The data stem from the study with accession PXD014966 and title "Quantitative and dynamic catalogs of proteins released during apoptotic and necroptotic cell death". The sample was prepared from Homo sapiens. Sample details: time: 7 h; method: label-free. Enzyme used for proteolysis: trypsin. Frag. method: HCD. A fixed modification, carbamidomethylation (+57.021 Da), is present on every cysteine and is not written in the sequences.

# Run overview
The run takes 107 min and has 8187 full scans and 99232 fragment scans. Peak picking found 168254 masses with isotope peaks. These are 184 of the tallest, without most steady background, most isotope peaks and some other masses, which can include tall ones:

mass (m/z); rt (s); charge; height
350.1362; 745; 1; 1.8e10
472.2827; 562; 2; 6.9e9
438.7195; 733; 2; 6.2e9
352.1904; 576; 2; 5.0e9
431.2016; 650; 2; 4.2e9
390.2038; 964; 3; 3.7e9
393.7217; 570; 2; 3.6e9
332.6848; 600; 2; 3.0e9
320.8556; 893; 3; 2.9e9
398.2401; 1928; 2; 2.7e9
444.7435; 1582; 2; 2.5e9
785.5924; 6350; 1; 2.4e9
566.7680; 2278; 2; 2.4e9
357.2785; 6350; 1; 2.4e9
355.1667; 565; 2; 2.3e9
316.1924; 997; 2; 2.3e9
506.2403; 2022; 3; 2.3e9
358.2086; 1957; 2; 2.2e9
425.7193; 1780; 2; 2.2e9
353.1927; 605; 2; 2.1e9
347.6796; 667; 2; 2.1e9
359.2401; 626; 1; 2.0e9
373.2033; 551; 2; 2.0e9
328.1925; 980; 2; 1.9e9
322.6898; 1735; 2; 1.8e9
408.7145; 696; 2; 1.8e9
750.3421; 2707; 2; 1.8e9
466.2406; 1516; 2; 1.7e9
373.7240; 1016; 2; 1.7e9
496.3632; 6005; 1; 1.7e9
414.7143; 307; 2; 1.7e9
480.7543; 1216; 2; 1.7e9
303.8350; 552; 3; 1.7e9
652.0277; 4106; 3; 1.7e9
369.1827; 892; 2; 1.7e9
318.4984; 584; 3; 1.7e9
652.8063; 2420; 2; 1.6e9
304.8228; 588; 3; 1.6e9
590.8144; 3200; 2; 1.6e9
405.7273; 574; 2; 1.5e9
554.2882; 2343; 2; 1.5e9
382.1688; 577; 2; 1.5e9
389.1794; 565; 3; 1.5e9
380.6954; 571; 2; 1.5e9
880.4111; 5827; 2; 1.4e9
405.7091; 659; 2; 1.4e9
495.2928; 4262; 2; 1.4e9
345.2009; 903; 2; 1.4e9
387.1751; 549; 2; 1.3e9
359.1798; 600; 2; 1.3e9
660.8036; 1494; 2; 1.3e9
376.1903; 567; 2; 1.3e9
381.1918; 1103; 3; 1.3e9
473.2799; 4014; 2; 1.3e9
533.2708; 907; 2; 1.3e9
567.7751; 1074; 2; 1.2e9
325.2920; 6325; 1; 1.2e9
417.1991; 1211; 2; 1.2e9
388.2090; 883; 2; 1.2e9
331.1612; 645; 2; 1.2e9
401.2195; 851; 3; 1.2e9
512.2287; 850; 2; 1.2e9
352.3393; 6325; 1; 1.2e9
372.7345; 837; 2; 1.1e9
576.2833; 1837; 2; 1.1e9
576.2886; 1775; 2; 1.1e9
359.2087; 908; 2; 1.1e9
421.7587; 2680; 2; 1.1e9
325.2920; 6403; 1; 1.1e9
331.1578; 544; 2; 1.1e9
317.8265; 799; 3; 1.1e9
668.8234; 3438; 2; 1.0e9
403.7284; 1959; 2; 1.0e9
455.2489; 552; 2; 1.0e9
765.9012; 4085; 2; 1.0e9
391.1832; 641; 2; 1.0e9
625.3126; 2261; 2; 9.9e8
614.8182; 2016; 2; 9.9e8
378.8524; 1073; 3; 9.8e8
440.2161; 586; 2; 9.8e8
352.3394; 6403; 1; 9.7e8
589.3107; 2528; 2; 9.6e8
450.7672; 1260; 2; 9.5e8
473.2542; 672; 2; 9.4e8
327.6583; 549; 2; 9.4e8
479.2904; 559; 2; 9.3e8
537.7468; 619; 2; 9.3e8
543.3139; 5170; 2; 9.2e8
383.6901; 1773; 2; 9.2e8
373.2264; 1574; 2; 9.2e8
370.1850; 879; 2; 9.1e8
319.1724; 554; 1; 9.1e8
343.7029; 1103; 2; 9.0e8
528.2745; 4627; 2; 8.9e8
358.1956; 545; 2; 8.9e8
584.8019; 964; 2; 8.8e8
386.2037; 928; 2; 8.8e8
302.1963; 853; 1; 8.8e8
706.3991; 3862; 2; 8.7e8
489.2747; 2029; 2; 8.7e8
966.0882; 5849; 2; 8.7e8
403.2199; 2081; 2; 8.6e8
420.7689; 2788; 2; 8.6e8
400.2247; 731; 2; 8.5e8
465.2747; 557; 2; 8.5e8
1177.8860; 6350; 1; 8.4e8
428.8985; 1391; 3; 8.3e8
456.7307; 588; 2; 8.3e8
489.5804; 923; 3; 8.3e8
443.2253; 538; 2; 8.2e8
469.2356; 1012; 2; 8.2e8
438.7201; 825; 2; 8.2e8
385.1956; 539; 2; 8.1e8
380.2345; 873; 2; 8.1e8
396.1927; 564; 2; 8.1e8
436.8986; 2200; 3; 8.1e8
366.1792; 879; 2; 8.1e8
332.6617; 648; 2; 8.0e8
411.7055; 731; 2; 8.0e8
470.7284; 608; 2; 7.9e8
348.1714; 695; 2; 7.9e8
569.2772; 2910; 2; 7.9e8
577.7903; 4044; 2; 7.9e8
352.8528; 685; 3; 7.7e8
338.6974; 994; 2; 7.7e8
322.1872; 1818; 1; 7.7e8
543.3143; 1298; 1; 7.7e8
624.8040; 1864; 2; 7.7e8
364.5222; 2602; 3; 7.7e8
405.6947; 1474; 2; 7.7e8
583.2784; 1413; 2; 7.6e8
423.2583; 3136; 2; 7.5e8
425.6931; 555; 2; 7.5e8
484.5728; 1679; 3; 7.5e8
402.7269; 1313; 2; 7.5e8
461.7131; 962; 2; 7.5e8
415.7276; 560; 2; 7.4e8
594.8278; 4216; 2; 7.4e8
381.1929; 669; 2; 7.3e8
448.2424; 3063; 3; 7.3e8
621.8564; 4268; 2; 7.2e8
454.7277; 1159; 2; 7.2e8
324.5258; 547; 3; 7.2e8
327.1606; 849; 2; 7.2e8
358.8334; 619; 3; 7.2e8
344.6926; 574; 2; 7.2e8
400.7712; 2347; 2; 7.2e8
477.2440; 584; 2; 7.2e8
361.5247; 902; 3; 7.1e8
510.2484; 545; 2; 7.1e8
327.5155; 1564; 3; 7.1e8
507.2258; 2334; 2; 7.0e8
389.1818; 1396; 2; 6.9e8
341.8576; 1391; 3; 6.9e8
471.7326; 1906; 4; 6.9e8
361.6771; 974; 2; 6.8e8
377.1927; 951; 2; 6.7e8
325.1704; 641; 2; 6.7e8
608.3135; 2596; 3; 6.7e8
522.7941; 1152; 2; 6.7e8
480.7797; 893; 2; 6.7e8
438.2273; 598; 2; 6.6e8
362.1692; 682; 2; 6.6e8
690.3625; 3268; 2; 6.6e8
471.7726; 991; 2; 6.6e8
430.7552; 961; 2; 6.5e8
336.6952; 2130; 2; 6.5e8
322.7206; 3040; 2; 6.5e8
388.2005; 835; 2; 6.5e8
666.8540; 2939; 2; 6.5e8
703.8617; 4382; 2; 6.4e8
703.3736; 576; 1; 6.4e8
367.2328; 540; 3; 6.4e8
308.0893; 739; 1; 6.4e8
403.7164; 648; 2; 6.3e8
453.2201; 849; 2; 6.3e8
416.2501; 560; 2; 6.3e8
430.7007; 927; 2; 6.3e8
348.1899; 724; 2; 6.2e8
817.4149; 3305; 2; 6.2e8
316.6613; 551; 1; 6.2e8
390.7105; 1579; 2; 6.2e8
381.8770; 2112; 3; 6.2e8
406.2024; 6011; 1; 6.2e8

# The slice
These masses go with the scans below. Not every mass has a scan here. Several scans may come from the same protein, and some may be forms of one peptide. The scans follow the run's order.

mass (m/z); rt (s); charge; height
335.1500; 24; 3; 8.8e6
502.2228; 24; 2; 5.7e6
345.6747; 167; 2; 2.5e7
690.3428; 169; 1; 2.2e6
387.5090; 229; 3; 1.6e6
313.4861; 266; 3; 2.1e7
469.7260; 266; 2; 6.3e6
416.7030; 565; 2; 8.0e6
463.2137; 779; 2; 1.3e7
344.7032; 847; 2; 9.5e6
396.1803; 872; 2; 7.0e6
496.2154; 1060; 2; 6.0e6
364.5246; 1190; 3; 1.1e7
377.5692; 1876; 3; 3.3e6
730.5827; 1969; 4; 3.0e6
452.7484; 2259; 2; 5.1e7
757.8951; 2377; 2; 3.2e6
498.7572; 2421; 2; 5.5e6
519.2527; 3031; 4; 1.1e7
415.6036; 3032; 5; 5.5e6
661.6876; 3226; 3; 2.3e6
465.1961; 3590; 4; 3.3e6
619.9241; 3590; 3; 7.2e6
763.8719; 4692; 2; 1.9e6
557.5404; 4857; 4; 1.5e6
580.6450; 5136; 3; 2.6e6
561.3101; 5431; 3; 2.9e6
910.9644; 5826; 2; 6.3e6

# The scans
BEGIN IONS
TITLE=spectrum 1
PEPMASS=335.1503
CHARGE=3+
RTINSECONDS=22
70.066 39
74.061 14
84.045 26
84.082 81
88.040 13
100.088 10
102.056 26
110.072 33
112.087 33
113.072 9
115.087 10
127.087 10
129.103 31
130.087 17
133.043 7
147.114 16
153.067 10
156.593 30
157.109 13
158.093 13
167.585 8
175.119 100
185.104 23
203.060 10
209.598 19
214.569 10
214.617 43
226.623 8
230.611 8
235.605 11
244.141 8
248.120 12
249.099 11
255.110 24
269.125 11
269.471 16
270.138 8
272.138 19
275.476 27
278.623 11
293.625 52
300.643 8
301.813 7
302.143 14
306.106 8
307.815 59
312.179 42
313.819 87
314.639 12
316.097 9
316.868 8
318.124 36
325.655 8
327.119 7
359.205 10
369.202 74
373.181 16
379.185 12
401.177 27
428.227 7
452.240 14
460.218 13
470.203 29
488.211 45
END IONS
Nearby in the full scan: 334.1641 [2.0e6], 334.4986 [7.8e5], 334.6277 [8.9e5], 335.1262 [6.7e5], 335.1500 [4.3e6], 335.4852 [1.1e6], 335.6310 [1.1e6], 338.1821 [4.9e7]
Annotation:
175.119 → y1
312.179 → y2
156.593 → y2(2+)
369.202 → y3
185.104 → y3(2+)
302.143 → y5(2+)
272.138 → b2
401.177 → b3
488.211 → b4
318.124 → b5(2+)
157.109 → y1-H2O
158.093 → y1-NH3
452.240 → y4-CH4SO
270.138 → y5-CH4SO(2+)
293.625 → y5-NH3(2+)
255.110 → b2-NH3
470.203 → b4-H2O
235.605 → b4-H2O(2+)
88.040 → a1
244.141 → a2
373.181 → a3
460.218 → a4
313.819 → parent-CH4SO(3+)
84.045 → imm. E-H2O
102.056 → imm. E
110.072 → imm. H
112.087 → imm. R-NH3
Sequences that fit: {"DRESM(ox)GHR": "99%"}
Source protein: Heterogeneous nuclear ribonucleoprotein F (HNRNPF, P52597)

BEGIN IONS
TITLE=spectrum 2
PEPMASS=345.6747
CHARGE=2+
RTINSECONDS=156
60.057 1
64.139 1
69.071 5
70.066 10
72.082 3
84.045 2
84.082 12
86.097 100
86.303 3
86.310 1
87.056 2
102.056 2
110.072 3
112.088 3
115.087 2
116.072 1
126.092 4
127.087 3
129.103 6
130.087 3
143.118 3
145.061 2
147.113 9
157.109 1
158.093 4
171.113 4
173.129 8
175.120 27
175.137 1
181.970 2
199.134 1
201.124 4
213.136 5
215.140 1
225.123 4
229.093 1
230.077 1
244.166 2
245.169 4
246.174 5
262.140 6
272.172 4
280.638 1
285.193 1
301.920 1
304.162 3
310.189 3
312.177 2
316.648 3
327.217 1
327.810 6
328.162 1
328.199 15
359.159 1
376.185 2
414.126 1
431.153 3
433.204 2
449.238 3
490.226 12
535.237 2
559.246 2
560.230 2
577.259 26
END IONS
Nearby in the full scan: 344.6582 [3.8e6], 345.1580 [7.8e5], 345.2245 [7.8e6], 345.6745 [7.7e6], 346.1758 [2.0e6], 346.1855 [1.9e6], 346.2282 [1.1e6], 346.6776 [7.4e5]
Annotation:
147.113 → y1
262.140 → y2
376.185 → y3
433.204 → y4
490.226 → y5
577.259 → y6
201.124 → b2
129.103 → y1-H2O
130.087 → y1-NH3
359.159 → y3-NH3
559.246 → y6-H2O
560.230 → y6-NH3
173.129 → a2
145.061 → internal SG
229.093 → internal GGN
230.077 → internal ND
84.082 → imm. K-NH3
86.097 → imm. L/I
87.056 → imm. N
Sequences that fit: {"ISGGNDK": "99%"}
Source protein: Small ribosomal subunit protein eS6 (RPS6, P62753)

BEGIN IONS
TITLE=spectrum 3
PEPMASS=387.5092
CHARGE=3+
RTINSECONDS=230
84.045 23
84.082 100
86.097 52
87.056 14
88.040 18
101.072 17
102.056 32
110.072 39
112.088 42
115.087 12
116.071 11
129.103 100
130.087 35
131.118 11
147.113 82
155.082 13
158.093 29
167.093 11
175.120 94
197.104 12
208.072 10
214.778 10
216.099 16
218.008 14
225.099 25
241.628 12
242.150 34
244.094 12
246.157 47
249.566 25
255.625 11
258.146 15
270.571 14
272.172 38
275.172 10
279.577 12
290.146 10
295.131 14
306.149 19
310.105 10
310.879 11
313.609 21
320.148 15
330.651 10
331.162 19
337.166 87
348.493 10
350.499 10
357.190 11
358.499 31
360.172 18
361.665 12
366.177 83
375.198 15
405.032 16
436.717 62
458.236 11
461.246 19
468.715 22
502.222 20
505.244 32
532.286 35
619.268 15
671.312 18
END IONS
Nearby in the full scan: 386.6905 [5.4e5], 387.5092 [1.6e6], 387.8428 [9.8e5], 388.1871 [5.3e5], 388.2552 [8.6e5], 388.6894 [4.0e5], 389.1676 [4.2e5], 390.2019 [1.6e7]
Annotation:
175.120 → y1
246.157 → y2
375.198 → y3
468.715 → y7(2+)
358.499 → y8(3+)
225.099 → b2
255.625 → b4(2+)
320.148 → b5(2+)
158.093 → y1-NH3
357.190 → y3-H2O
458.236 → y4-CH4SO
436.717 → y7-CH4SO(2+)
197.104 → a2
366.177 → parent-CH4SO(3+)
84.045 → imm. E-H2O
102.056 → imm. E
110.072 → imm. H
112.088 → imm. R-NH3
Sequences that fit: {"SHREEM(ox)EAR": "99%"}
Source protein: a variant or close relative of Core-binding factor subunit beta (CBFB, Q13951)

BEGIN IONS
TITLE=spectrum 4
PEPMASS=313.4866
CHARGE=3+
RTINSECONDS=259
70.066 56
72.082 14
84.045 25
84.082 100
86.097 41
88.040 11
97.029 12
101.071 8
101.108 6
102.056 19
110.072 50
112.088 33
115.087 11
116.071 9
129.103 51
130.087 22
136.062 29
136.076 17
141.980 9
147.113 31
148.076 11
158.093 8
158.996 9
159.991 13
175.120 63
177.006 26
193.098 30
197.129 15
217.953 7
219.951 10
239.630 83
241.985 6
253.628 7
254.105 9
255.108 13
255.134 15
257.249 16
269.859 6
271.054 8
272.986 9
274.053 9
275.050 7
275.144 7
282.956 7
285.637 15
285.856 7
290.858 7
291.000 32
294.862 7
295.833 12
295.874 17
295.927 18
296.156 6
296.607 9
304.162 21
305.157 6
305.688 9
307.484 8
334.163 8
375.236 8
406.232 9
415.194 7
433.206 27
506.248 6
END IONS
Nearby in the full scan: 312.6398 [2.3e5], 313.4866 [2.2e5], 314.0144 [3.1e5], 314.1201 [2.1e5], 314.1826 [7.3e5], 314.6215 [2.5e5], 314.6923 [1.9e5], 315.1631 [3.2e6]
Annotation:
175.120 → y1
304.162 → y2
433.206 → y3
285.637 → y4(2+)
334.163 → y5(2+)
275.144 → y6(3+)
506.248 → b4
253.628 → b4(2+)
158.093 → y1-NH3
415.194 → y3-H2O
255.108 → b2-NH3
88.040 → a1
307.484 → parent-H2O(3+)
70.066 → imm. P
84.045 → imm. E-H2O
102.056 → imm. E
110.072 → imm. H
112.088 → imm. R-NH3
Sequences that fit: {"DRPHEER": "99%"}
Source protein: Core-binding factor subunit beta (CBFB, Q13951)

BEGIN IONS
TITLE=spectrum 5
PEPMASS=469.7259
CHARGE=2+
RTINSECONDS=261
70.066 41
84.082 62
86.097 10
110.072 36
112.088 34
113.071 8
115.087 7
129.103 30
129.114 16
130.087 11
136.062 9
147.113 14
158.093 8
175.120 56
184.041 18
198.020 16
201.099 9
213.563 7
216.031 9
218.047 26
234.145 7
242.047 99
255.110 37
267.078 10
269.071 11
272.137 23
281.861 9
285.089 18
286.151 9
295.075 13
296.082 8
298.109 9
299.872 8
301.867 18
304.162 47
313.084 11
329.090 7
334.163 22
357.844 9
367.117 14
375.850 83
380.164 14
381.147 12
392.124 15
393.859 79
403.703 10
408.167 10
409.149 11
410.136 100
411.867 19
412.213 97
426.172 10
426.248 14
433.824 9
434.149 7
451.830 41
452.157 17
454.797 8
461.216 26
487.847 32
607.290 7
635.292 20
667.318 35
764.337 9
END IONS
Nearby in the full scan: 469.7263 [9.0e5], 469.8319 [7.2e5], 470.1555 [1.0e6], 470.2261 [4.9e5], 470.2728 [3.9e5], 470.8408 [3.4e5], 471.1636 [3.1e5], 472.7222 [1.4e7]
The same neutral mass as scan 4, in a different charge state and at about the same time. Shared peaks include scan 4's y1, y2 and y5(2+).
Annotation:
175.120 → y1
304.162 → y2
667.318 → y5
334.163 → y5(2+)
412.213 → y6(2+)
272.137 → b2
635.292 → b5
764.337 → b6
158.093 → y1-NH3
286.151 → y2-H2O
403.703 → y6-NH3(2+)
255.110 → b2-NH3
461.216 → parent-NH3(2+)
70.066 → imm. P
110.072 → imm. H
112.088 → imm. R-NH3
129.114 → imm. R
Sequences that fit: {"DRPHEER": "95%"}
Source protein: Core-binding factor subunit beta (CBFB, Q13951)

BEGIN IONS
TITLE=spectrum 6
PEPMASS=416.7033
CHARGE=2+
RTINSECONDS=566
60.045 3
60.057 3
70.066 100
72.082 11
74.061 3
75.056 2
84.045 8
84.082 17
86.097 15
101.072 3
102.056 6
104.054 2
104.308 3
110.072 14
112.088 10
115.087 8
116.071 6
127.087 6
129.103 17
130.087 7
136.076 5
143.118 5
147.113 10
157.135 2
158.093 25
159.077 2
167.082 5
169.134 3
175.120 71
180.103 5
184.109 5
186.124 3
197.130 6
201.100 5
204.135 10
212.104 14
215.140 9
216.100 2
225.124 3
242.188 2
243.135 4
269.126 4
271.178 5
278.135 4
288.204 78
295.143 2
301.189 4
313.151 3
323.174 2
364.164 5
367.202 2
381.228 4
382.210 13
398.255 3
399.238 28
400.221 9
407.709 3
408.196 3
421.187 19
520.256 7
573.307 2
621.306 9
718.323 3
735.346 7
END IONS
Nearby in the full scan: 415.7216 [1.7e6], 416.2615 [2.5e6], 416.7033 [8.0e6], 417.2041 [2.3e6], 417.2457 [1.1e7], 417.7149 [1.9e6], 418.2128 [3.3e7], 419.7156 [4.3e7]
Annotation:
147.113 → y1
204.135 → y2
364.164 → y3
421.187 → y4
520.256 → y5
621.306 → y6
735.346 → y7
212.104 → b2
313.151 → b3
129.103 → y1-H2O
130.087 → y1-NH3
186.124 → y2-H2O
718.323 → y7-NH3
295.143 → b3-H2O
184.109 → a2
408.196 → parent-NH3(2+)
70.066 → imm. P
72.082 → imm. V
74.061 → imm. T
84.082 → imm. K-NH3
Sequences that fit: {"PNTVGCGK": "99%"}
Source protein: La-related protein 4B (LARP4B, Q92615)

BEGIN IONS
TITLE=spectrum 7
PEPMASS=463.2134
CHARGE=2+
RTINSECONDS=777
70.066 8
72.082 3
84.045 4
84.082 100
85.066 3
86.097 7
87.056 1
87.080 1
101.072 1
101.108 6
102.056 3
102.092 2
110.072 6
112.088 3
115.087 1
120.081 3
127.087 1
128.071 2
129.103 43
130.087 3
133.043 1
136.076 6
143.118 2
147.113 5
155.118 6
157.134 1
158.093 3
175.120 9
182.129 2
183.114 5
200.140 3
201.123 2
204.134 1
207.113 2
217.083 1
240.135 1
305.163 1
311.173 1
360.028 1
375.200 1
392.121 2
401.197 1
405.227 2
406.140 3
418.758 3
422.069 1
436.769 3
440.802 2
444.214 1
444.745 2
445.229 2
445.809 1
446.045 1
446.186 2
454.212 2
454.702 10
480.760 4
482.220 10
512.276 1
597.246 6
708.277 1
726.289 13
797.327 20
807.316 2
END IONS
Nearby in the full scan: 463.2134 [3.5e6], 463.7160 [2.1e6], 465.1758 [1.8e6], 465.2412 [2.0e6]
Annotation:
175.120 → y1
482.220 → y3
597.246 → y4
726.289 → y5
797.327 → y6
200.140 → b2
444.214 → b4
158.093 → y1-NH3
305.163 → y2-NH3
708.277 → y5-H2O
182.129 → b2-H2O
183.114 → b2-NH3
311.173 → b3-H2O
101.108 → a1
454.212 → parent-H2O(2+)
454.702 → parent-NH3(2+)
84.045 → imm. E-H2O
84.082 → imm. K-NH3
102.056 → imm. E
112.088 → imm. R-NH3
120.081 → imm. F
133.043 → imm. C(cam)
Sequences that fit: {"KAEDCFR": "99%"}
Source protein: Xaa-Arg dipeptidase (PM20D2, Q8IYS1)

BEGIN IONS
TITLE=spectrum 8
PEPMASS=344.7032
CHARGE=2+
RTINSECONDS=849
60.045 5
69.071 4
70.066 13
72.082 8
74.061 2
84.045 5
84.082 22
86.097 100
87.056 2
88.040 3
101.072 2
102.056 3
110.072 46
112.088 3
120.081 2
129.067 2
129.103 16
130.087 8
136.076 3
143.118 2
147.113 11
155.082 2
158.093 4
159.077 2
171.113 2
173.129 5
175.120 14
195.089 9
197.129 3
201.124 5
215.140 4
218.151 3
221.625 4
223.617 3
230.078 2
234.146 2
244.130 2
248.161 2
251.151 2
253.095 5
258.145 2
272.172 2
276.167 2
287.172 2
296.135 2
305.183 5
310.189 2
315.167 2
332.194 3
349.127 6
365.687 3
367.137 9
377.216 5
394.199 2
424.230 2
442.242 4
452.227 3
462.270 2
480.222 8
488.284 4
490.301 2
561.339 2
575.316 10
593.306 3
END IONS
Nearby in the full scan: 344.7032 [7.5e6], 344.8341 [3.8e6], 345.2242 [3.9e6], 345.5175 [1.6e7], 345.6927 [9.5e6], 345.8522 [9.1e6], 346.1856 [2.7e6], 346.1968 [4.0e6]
Annotation:
147.113 → y1
218.151 → y2
332.194 → y3
488.284 → y5
575.316 → y6
201.124 → b2
258.145 → b3
129.103 → y1-H2O
130.087 → y1-NH3
315.167 → y3-NH3
173.129 → a2
244.130 → internal SGV
60.045 → imm. S
72.082 → imm. V
84.082 → imm. K-NH3
86.097 → imm. L/I
87.056 → imm. N
Sequences that fit: {"ISGVNAK": "99%"}
Source protein: EH domain-containing protein 4 (EHD4, Q9H223)

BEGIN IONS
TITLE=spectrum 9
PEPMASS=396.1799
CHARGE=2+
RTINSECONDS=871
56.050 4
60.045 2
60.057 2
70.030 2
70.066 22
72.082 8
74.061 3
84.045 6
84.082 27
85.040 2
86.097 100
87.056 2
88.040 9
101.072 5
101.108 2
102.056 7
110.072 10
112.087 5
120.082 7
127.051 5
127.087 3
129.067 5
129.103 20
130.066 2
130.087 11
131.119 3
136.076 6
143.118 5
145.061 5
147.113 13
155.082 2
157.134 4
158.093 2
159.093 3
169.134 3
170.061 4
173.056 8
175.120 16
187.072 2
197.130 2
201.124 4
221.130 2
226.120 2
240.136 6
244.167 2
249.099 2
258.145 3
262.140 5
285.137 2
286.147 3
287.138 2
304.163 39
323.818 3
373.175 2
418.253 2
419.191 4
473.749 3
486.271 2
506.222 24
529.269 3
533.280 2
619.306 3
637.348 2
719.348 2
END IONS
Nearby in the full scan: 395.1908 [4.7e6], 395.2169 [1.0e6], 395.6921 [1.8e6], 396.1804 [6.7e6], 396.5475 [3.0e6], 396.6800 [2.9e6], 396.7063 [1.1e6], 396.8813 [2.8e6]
Annotation:
175.120 → y1
304.163 → y2
419.191 → y3
506.222 → y4
619.306 → y5
173.056 → b2
373.175 → b4
158.093 → y1-NH3
287.138 → y2-NH3
88.040 → a1
145.061 → a2
258.145 → a3
201.124 → internal LS
60.045 → imm. S
84.045 → imm. E-H2O
86.097 → imm. L/I
102.056 → imm. E
112.087 → imm. R-NH3
Sequences that fit: {"DGLSDER": "98%"}
Source protein: Ribosomal RNA processing protein 1 homolog B (RRP1B, Q14684)

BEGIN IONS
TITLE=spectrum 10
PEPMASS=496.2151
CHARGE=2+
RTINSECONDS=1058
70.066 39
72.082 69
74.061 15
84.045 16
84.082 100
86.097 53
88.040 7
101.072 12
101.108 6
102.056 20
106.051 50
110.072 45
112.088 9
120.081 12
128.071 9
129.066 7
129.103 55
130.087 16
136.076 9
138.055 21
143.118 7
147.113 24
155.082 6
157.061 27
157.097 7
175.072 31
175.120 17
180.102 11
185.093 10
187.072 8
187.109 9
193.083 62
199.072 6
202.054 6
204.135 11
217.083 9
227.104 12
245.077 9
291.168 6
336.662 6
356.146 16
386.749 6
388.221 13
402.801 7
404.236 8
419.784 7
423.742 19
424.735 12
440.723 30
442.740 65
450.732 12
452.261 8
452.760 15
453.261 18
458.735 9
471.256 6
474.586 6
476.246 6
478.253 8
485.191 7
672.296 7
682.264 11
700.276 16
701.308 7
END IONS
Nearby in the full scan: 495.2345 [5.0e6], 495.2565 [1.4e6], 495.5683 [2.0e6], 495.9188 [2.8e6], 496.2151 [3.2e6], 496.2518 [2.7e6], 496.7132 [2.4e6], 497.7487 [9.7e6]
Annotation:
106.051 → y1
193.083 → y2
185.093 → b2
700.276 → b7
88.040 → y1-H2O
175.072 → y2-H2O
682.264 → b7-H2O
157.097 → a2
356.146 → internal PEE
485.191 → internal PEEE
70.066 → imm. P
72.082 → imm. V
84.045 → imm. E-H2O
102.056 → imm. E
Sequences that fit: {"SPEEEGAVSS": "90%"}
Source protein: Serine/arginine-rich splicing factor 2 (SRSF2, Q01130)

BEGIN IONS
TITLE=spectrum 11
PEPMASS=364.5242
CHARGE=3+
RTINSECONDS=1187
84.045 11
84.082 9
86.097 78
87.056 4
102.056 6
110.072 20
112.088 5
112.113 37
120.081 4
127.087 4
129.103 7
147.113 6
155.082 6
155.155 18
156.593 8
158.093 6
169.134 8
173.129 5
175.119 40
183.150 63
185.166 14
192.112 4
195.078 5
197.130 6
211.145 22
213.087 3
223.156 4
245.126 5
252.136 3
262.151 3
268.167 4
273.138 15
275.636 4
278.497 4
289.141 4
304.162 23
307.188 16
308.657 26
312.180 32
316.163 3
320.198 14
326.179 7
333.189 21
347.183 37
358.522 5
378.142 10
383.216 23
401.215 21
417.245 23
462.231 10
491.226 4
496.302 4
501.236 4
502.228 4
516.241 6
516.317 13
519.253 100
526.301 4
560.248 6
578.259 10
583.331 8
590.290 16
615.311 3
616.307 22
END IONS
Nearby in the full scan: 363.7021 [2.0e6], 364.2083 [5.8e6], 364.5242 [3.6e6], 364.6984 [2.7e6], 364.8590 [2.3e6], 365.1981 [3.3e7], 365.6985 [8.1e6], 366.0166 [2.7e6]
Annotation:
175.119 → y1
312.180 → y2
156.593 → y2(2+)
383.216 → y3
192.112 → y3(2+)
496.302 → y4
583.331 → y5
417.245 → y7(2+)
278.497 → y7(3+)
158.093 → y1-NH3
378.142 → b3-H2O
491.226 → b4-H2O
578.259 → b5-H2O
102.056 → a1
358.522 → parent-H2O(3+)
84.045 → imm. E-H2O
86.097 → imm. L/I
110.072 → imm. H
112.088 → imm. R-NH3
Sequences that fit: {"EEHISLAHR": "99%"}
Source protein: SH3 domain-containing kinase-binding protein 1 (SH3KBP1, Q96B97)

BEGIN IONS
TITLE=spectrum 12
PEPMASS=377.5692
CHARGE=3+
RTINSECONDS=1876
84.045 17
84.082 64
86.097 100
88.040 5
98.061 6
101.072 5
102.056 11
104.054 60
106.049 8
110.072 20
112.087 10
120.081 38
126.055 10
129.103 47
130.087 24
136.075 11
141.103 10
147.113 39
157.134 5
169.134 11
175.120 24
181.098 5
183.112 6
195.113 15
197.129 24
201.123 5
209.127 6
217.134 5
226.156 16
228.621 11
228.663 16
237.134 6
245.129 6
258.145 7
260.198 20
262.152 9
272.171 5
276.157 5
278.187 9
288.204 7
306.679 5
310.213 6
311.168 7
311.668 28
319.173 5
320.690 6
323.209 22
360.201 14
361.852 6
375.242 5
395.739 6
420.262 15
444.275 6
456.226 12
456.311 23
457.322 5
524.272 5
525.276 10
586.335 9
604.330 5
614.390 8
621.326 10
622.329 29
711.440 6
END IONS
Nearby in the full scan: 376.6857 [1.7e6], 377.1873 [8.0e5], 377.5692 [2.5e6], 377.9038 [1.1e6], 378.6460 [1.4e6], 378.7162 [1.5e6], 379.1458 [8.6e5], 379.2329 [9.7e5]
Annotation:
147.113 → y1
260.198 → y2
228.663 → y4(2+)
614.390 → y6
711.440 → y7
226.156 → b2
323.209 → b3
420.262 → b4
129.103 → y1-H2O
130.087 → y1-NH3
444.275 → y9-H2O(2+)
209.127 → b2-NH3
586.335 → b6-H2O
310.213 → internal PVI
84.082 → imm. K-NH3
86.097 → imm. L/I
Sequences that fit: {"KPPPPSAPVIK": "99%"}
Source protein: SH3 domain-containing kinase-binding protein 1 (SH3KBP1, Q96B97)

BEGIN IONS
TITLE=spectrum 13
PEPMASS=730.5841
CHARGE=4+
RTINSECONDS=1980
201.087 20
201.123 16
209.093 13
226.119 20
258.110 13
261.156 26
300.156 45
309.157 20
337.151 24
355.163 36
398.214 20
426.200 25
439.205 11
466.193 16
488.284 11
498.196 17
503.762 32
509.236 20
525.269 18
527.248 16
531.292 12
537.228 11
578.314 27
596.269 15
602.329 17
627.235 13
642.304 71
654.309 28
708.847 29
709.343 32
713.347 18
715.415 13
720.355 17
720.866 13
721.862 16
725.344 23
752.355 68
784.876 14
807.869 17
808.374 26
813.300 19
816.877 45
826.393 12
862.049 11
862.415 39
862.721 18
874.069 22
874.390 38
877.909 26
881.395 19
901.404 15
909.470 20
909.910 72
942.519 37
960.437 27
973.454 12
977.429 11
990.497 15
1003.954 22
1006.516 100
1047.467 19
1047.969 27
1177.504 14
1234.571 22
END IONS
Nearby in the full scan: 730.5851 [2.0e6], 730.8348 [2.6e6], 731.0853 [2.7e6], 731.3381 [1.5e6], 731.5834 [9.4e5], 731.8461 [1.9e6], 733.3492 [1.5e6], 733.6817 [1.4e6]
Annotation:
261.156 → y2
398.214 → y3
642.304 → y5
909.470 → y8
1006.516 → y9
503.762 → y9(2+)
708.847 → y13(2+)
752.355 → y14(2+)
816.877 → y15(2+)
881.395 → y16(2+)
909.910 → y17(2+)
960.437 → y18(2+)
1003.954 → y19(2+)
1047.467 → y20(2+)
874.069 → y26(3+)
300.156 → b3
525.269 → b6
654.309 → b7
725.344 → b8
826.393 → b9
942.519 → y9-CH4SO
720.355 → y14-CH4SO(2+)
784.876 → y15-CH4SO(2+)
807.869 → y15-H2O(2+)
877.909 → y17-CH4SO(2+)
901.404 → y17-NH3(2+)
808.374 → b9-H2O
201.087 → internal AE
226.119 → internal PGA
258.110 → internal GAE
355.163 → internal AEPG
426.200 → internal PGAEA
527.248 → internal PGAEAT
709.343 → y13(2+) iso1
1047.969 → y20(2+) iso1
Sequences that fit: {"VAEPGAEATSSTGEESGSEHPPAVPM(ox)HNK": "99%"}
Source protein: Ribosomal RNA processing protein 1 homolog B (RRP1B, Q14684)

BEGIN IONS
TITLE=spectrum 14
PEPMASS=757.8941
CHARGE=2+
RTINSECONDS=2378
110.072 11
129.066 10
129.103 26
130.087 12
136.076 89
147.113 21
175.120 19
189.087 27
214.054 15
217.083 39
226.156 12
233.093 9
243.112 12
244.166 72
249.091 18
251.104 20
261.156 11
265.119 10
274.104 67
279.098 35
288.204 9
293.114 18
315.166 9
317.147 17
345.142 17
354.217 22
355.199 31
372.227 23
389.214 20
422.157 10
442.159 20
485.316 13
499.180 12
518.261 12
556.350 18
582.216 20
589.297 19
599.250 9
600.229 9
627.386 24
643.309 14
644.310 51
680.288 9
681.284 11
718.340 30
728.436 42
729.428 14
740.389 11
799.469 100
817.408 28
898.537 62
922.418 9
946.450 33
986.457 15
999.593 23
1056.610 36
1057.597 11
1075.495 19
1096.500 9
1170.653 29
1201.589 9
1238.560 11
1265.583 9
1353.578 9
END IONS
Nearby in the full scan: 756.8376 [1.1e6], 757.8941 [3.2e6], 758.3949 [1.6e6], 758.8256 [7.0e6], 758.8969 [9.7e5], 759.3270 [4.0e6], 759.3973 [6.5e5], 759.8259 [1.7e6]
Annotation:
147.113 → y1
244.166 → y2
372.227 → y3
485.316 → y4
556.350 → y5
627.386 → y6
728.436 → y7
799.469 → y8
898.537 → y9
999.593 → y10
1056.610 → y11
1170.653 → y12
217.083 → b2
274.104 → b3
345.142 → b4
129.103 → y1-H2O
130.087 → y1-NH3
226.156 → y2-H2O
354.217 → y3-H2O
355.199 → y3-NH3
442.159 → b5-NH3
499.180 → b6-NH3
599.250 → b7-H2O
600.229 → b7-NH3
189.087 → a2
317.147 → a4
129.066 → internal GA
243.112 → internal GAN
315.166 → internal ATAA
Sequences that fit: {"SEGANGTVATAAIQPK": "99%"}
Source protein: SH3 domain-containing kinase-binding protein 1 (SH3KBP1, Q96B97)

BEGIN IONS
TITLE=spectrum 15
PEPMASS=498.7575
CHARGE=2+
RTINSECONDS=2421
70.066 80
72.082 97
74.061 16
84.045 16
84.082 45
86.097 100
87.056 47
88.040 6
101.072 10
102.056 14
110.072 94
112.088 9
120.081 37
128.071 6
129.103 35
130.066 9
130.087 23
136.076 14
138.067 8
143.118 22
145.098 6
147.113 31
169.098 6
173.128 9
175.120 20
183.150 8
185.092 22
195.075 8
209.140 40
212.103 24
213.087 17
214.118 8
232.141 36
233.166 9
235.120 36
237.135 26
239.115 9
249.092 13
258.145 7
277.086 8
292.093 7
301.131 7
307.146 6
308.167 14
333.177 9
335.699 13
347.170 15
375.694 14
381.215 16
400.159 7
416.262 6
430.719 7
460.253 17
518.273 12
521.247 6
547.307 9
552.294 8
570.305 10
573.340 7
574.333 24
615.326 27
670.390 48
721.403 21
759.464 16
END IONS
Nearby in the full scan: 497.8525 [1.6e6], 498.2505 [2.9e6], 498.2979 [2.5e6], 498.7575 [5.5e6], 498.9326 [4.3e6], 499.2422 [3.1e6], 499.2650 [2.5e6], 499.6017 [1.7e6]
Annotation:
175.120 → y1
232.141 → y2
347.170 → y3
460.253 → y4
573.340 → y5
670.390 → y6
335.699 → y6(2+)
213.087 → b2
195.075 → b2-H2O
88.040 → a1
185.092 → a2
70.066 → imm. P
86.097 → imm. L/I
87.056 → imm. N
112.088 → imm. R-NH3
Sequences that fit: {"DPNPIIDGR": "99%"}
Source protein: RNA-binding protein 24 (RBM24, Q9BX46) (or a close relative)
Likely co-fragmented peptide: LFHTAPNVPHYAK, 3+, precursor 498.93. Ions: y1 147.113, y3 381.215, y4 518.273, b5 570.305, y5 615.326

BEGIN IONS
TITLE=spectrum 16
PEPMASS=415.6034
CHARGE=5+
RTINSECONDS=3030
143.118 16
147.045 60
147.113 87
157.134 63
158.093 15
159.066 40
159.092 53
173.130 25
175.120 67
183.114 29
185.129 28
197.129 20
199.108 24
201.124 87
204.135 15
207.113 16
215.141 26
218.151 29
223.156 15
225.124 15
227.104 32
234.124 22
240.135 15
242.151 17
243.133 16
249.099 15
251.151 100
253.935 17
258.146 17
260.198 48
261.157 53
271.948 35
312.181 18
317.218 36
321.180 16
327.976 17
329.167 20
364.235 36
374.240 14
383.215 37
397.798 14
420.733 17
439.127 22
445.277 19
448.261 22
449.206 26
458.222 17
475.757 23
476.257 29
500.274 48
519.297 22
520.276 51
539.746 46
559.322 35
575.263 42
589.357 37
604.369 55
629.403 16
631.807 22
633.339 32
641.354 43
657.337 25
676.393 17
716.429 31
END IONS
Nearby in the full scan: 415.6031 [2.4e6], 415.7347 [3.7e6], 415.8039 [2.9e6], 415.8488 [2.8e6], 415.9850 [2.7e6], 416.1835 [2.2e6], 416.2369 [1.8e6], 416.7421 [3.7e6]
Annotation:
175.120 → y1
312.181 → y2
383.215 → y3
520.276 → y4
657.337 → y5
329.167 → y5(2+)
539.746 → y8(2+)
575.263 → y9(2+)
631.807 → y10(2+)
185.129 → b2
158.093 → y1-NH3
449.206 → y7-H2O(2+)
157.134 → a2
159.092 → imm. W
Sequences that fit: {"AIWSQPELAYEEHHAHR": "99%"}
Source protein: Xaa-Arg dipeptidase (PM20D2, Q8IYS1)
Likely co-fragmented peptide: KEELLNAMVAK, 3+, precursor 415.90. Ions: y1 147.113, y2 218.151, b2 258.146, y3 317.218, y4 448.261, b4 500.274, y5 519.297, y6 633.339

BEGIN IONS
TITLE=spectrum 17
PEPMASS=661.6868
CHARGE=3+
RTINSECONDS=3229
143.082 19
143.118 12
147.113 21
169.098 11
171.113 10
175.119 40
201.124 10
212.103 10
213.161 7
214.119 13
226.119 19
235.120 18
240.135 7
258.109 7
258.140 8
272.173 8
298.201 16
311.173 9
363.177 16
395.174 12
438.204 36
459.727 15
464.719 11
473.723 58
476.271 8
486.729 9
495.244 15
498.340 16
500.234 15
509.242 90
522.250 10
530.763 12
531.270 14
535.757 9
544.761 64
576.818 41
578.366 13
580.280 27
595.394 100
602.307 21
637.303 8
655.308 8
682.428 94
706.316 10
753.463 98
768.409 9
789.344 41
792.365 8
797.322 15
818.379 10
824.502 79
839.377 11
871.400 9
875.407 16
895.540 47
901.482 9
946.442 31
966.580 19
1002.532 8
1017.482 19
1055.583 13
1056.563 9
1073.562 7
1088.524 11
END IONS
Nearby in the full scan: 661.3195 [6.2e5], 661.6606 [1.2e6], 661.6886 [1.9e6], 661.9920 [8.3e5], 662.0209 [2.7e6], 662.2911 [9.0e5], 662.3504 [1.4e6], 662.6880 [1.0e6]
Annotation:
175.119 → y1
498.340 → y4
595.394 → y5
298.201 → y5(2+)
682.428 → y6
753.463 → y7
824.502 → y8
895.540 → y9
966.580 → y10
226.119 → b2
363.177 → b3
531.270 → b5
602.307 → b6
818.379 → b8
875.407 → b9
438.204 → b9(2+)
946.442 → b10
473.723 → b10(2+)
1017.482 → b11
509.242 → b11(2+)
1088.524 → b12
544.761 → b12(2+)
580.280 → b13(2+)
578.366 → y5-NH3
464.719 → b10-H2O(2+)
500.234 → b11-H2O(2+)
535.757 → b12-H2O(2+)
143.082 → internal AA
169.098 → internal PA
214.119 → internal AAA
235.120 → internal HP
240.135 → internal PAA
258.109 → internal EGA
Sequences that fit: {"PQHPAASEGAAAAAASPPLLR": "99%"}
Source protein: Synaptic vesicle membrane protein VAT-1 homolog (VAT1, Q99536)

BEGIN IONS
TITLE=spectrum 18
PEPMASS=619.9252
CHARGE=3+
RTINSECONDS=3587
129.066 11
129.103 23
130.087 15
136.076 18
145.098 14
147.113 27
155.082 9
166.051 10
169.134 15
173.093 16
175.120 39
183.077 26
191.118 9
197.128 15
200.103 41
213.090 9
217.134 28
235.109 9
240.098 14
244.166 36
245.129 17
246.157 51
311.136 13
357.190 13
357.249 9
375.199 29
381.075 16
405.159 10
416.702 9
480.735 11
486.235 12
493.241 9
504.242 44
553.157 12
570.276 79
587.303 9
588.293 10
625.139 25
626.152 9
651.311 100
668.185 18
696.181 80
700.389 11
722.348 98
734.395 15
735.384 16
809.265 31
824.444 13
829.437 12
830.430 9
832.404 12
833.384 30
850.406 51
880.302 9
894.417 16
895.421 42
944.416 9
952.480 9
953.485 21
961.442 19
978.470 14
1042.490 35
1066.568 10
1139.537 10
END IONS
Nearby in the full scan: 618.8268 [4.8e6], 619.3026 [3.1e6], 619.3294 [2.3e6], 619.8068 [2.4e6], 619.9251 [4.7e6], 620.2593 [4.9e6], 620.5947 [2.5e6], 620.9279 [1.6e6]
Annotation:
175.120 → y1
246.157 → y2
375.199 → y3
504.242 → y4
651.311 → y5
722.348 → y6
850.406 → y7
978.470 → y8
200.103 → b2
625.139 → b5
696.181 → b6
809.265 → b7
880.302 → b8
357.190 → y3-H2O
486.235 → y4-H2O
832.404 → y7-H2O
833.384 → y7-NH3
416.702 → y7-H2O(2+)
961.442 → y8-NH3
480.735 → y8-H2O(2+)
183.077 → b2-NH3
311.136 → b3-NH3
668.185 → a6
Sequences that fit: {"AQQEDALAQQAFEEAR + an iron(III) ion in place of three protons (+52.911 Da) (site open)": "90%"}
Source protein: Core-binding factor subunit beta (CBFB, Q13951)

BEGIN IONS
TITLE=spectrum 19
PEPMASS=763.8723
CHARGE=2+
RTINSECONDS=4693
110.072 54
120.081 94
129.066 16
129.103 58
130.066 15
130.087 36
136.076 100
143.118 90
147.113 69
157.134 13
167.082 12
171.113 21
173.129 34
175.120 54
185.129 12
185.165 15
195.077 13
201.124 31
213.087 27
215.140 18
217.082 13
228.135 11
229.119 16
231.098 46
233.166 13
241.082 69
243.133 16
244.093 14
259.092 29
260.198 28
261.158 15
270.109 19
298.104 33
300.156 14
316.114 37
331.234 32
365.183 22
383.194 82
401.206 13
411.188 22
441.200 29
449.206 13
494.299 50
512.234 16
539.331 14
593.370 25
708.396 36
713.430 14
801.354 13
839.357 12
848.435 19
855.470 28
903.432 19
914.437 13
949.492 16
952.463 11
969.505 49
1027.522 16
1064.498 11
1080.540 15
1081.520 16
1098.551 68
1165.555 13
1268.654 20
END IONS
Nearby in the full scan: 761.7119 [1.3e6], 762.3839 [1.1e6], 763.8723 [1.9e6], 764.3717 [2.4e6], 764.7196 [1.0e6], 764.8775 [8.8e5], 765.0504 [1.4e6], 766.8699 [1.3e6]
Annotation:
147.113 → y1
260.198 → y2
331.234 → y3
494.299 → y4
593.370 → y5
708.396 → y6
855.470 → y7
969.505 → y8
1098.551 → y9
1268.654 → y11
259.092 → b2
316.114 → b3
129.103 → y1-H2O
130.087 → y1-NH3
1080.540 → y9-H2O
1081.520 → y9-NH3
241.082 → b2-H2O
298.104 → b3-H2O
411.188 → b4-H2O
231.098 → a2
143.118 → internal GI-CO
157.134 → internal AI-CO
171.113 → internal GI
185.129 → internal AI
215.140 → internal IE-CO
243.133 → internal IE
244.093 → internal EN
300.156 → internal EGI
449.206 → internal DVYA
120.081 → imm. F
136.076 → imm. Y
Sequences that fit: {"EEGIENFDVYAIK": "99%"}
Source protein: Hydroxysteroid dehydrogenase-like protein 2 (HSDL2, Q6YN16)

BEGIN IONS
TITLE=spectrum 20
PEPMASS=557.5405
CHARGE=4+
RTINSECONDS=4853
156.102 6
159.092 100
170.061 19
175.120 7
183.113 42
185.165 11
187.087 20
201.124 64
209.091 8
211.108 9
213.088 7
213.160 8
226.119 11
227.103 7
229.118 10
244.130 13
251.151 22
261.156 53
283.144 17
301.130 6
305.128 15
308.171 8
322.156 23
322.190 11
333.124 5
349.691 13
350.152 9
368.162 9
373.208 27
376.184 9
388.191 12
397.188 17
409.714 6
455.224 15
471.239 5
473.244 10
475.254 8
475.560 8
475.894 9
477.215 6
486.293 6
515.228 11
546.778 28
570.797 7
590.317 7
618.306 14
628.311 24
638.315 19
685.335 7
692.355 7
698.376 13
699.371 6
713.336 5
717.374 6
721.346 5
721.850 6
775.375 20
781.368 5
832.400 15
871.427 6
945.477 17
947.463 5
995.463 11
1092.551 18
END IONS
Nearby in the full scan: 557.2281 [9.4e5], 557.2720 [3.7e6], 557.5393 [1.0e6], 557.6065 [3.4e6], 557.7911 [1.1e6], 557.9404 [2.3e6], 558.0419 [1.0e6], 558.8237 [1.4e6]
Annotation:
373.208 → y3
486.293 → y4
698.376 → y6
349.691 → y6(2+)
251.151 → b2
322.190 → b3
570.797 → b10(2+)
871.427 → b15(2+)
Sequences that fit: {"LHAIIDPNHEIEFPDIPEK": "90%"}
Source protein: Dual specificity protein kinase TTK (TTK, P33981)
Likely co-fragmented peptide: EVWYFGLHYVDNK, 3+, precursor 557.27. Ions: b2 229.118, y2 261.156, y3 376.184, y4 475.254, y5 638.315, y6 775.375, y8 945.477, y9 1092.551

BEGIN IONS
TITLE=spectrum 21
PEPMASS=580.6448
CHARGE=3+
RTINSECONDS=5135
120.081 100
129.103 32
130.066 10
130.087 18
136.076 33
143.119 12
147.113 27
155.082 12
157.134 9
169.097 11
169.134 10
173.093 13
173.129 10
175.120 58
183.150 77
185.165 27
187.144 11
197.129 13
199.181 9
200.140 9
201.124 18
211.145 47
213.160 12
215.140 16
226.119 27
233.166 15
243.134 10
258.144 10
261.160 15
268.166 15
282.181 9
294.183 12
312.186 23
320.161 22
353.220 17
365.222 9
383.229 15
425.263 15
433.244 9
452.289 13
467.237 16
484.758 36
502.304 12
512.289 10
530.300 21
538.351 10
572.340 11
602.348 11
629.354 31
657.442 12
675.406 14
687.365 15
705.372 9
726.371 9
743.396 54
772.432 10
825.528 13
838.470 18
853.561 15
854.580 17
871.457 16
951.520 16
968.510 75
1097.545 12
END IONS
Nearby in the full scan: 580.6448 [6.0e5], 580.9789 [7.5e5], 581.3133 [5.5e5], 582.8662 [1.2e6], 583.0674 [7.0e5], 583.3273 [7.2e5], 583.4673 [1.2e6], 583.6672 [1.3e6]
Annotation:
175.120 → y1
425.263 → y3
629.354 → y5
743.396 → y6
871.457 → y7
968.510 → y8
484.758 → y8(2+)
1097.545 → y9
211.145 → b2
383.229 → b4
530.300 → b5
772.432 → b7
726.371 → y6-NH3
294.183 → b3-H2O
365.222 → b4-H2O
512.289 → b5-H2O
183.150 → a2
502.304 → a5
155.082 → internal TA-H2O
173.093 → internal TA
187.144 → internal LT-CO
197.129 → internal LT-H2O
215.140 → internal LT
226.119 → internal PQ
233.166 → internal FL-CO
243.134 → internal LE
261.160 → internal FL
320.161 → internal TAF
433.244 → internal LTAF
120.081 → imm. F
Sequences that fit: {"PLTAFLEPQNGFLHR": "99%"}
Source protein: Ras-responsive element-binding protein 1 (RREB1, Q92766)

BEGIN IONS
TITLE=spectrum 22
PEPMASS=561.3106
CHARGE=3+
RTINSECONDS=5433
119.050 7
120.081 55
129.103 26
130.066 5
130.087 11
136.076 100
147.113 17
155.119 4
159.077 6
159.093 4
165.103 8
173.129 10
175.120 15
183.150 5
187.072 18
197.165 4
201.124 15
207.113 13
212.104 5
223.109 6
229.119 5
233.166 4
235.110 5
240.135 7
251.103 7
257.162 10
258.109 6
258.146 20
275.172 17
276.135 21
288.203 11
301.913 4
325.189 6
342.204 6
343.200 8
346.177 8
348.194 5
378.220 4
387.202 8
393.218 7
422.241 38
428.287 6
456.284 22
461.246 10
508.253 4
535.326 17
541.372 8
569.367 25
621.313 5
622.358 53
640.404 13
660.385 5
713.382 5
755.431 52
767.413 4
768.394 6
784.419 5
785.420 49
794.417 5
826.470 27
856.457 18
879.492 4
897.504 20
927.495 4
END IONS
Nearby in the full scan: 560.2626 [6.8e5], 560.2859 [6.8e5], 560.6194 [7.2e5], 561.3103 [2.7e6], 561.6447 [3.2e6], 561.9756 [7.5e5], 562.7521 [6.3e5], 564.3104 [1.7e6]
Annotation:
147.113 → y1
275.172 → y2
422.241 → y3
535.326 → y4
622.358 → y5
785.420 → y6
393.218 → y6(2+)
856.457 → y7
927.495 → y8
343.200 → b3
456.284 → b4
569.367 → b5
640.404 → b6
755.431 → b7
378.220 → b7(2+)
826.470 → b8
897.504 → b9
129.103 → y1-H2O
130.087 → y1-NH3
257.162 → y2-H2O
258.146 → y2-NH3
767.413 → y6-H2O
325.189 → b3-H2O
879.492 → b9-H2O
428.287 → a4
541.372 → a5
159.077 → internal AD-CO
173.129 → internal SI-CO
187.072 → internal AD
201.124 → internal SI
207.113 → internal AY-CO
223.109 → internal YS-CO
229.119 → internal DI
235.110 → internal AY
251.103 → internal YS
258.109 → internal ADA
276.135 → internal FQ
342.204 → internal DII
348.194 → internal SIF
120.081 → imm. F
136.076 → imm. Y
Sequences that fit: {"KVDIIADAAYSIFQK": "99%"}
Source protein: Hydroxysteroid dehydrogenase-like protein 2 (HSDL2, Q6YN16)

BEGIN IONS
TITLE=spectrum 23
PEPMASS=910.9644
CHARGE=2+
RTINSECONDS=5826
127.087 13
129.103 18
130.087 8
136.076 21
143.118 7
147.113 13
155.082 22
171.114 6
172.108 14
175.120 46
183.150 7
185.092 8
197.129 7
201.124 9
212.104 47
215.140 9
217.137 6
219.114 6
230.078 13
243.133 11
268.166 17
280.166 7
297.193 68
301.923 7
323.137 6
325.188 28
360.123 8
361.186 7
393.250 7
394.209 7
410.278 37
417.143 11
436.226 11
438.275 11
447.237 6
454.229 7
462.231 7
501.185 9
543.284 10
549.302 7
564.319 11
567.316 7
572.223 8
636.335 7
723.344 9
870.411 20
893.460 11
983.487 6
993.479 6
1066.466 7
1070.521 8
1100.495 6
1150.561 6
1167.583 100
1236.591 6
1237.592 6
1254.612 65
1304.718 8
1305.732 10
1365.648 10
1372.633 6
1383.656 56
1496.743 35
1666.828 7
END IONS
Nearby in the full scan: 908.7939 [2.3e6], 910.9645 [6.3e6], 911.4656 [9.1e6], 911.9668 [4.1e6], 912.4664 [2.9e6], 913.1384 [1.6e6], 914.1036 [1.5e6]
Annotation:
175.120 → y1
361.186 → y3
462.231 → y4
723.344 → y6
870.411 → y7
1070.521 → y9
1167.583 → y10
1254.612 → y11
1383.656 → y12
1496.743 → y13
155.082 → b2
212.104 → b3
325.188 → b4
438.275 → b5
567.316 → b6
1150.561 → y10-NH3
1237.592 → y11-NH3
1365.648 → y12-H2O
549.302 → b6-H2O
636.335 → b7-H2O
127.087 → a2
297.193 → a4
410.278 → a5
143.118 → internal GL-CO
171.114 → internal GL
185.092 → internal SP
201.124 → internal SI
215.140 → internal LE-CO
243.133 → internal LE
268.166 → internal PGL
Sequences that fit: {"GPGLLESPSIFNFTADR": "99%"}
Source protein: La-related protein 4B (LARP4B, Q92615)

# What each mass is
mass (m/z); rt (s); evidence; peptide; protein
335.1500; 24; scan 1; DRESM(ox)GHR; HNRNPF
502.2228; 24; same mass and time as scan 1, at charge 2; DRESM(ox)GHR; HNRNPF
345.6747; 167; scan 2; ISGGNDK; RPS6
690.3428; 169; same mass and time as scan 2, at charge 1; ISGGNDK; RPS6
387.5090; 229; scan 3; SHREEM(ox)EAR; a variant or close relative of CBFB
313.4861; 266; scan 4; DRPHEER; CBFB
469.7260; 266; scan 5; DRPHEER; CBFB
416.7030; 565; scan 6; PNTVGCGK; LARP4B
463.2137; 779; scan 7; KAEDCFR; PM20D2
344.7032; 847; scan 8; ISGVNAK; EHD4
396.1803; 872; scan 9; DGLSDER; RRP1B
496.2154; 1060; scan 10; SPEEEGAVSS; SRSF2
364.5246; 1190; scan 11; EEHISLAHR; SH3KBP1
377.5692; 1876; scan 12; KPPPPSAPVIK; SH3KBP1
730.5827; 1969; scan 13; VAEPGAEATSSTGEESGSEHPPAVPM(ox)HNK; RRP1B
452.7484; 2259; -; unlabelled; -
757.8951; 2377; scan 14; SEGANGTVATAAIQPK; SH3KBP1
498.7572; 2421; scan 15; DPNPIIDGR; RBM24 (or a close relative)
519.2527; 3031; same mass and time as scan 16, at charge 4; AIWSQPELAYEEHHAHR; PM20D2
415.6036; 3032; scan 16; AIWSQPELAYEEHHAHR; PM20D2
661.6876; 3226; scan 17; PQHPAASEGAAAAAASPPLLR; VAT1
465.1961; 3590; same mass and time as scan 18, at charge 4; AQQEDALAQQAFEEAR and an iron(III) ion in place of three protons (+52.911 Da), position not fixed by the fragments; CBFB
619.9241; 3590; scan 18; AQQEDALAQQAFEEAR + an iron(III) ion in place of three protons (+52.911 Da) (site open); CBFB
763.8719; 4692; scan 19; EEGIENFDVYAIK; HSDL2
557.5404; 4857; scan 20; LHAIIDPNHEIEFPDIPEK; TTK
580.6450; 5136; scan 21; PLTAFLEPQNGFLHR; RREB1
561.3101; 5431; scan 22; KVDIIADAAYSIFQK; HSDL2
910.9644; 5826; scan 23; GPGLLESPSIFNFTADR; LARP4B

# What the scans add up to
- Scans 3, 4, 5 and 18: 3 peptides of Core-binding factor subunit beta (CBFB, Q13951) or of its close relatives.
- Scans 6 and 23: 2 peptides of La-related protein 4B (LARP4B, Q92615). These scans cover residues 428-444 and 674-681 of its 738 residues.
- Scans 7 and 16: 2 peptides of Xaa-Arg dipeptidase (PM20D2, Q8IYS1). These scans cover residues 44-60 and 289-295 of its 436 residues.
- Scans 9 and 13: 2 peptides of Ribosomal RNA processing protein 1 homolog B (RRP1B, Q14684). These scans cover residues 275-281 and 443-471 of its 758 residues.
- Scans 11, 12 and 14: 3 peptides of SH3 domain-containing kinase-binding protein 1 (SH3KBP1, Q96B97). These scans cover residues 193-208, 339-349 and 517-525 of its 665 residues.
- Scans 19 and 22: 2 peptides of Hydroxysteroid dehydrogenase-like protein 2 (HSDL2, Q6YN16). These scans cover residues 220-234 and 251-263 of its 418 residues.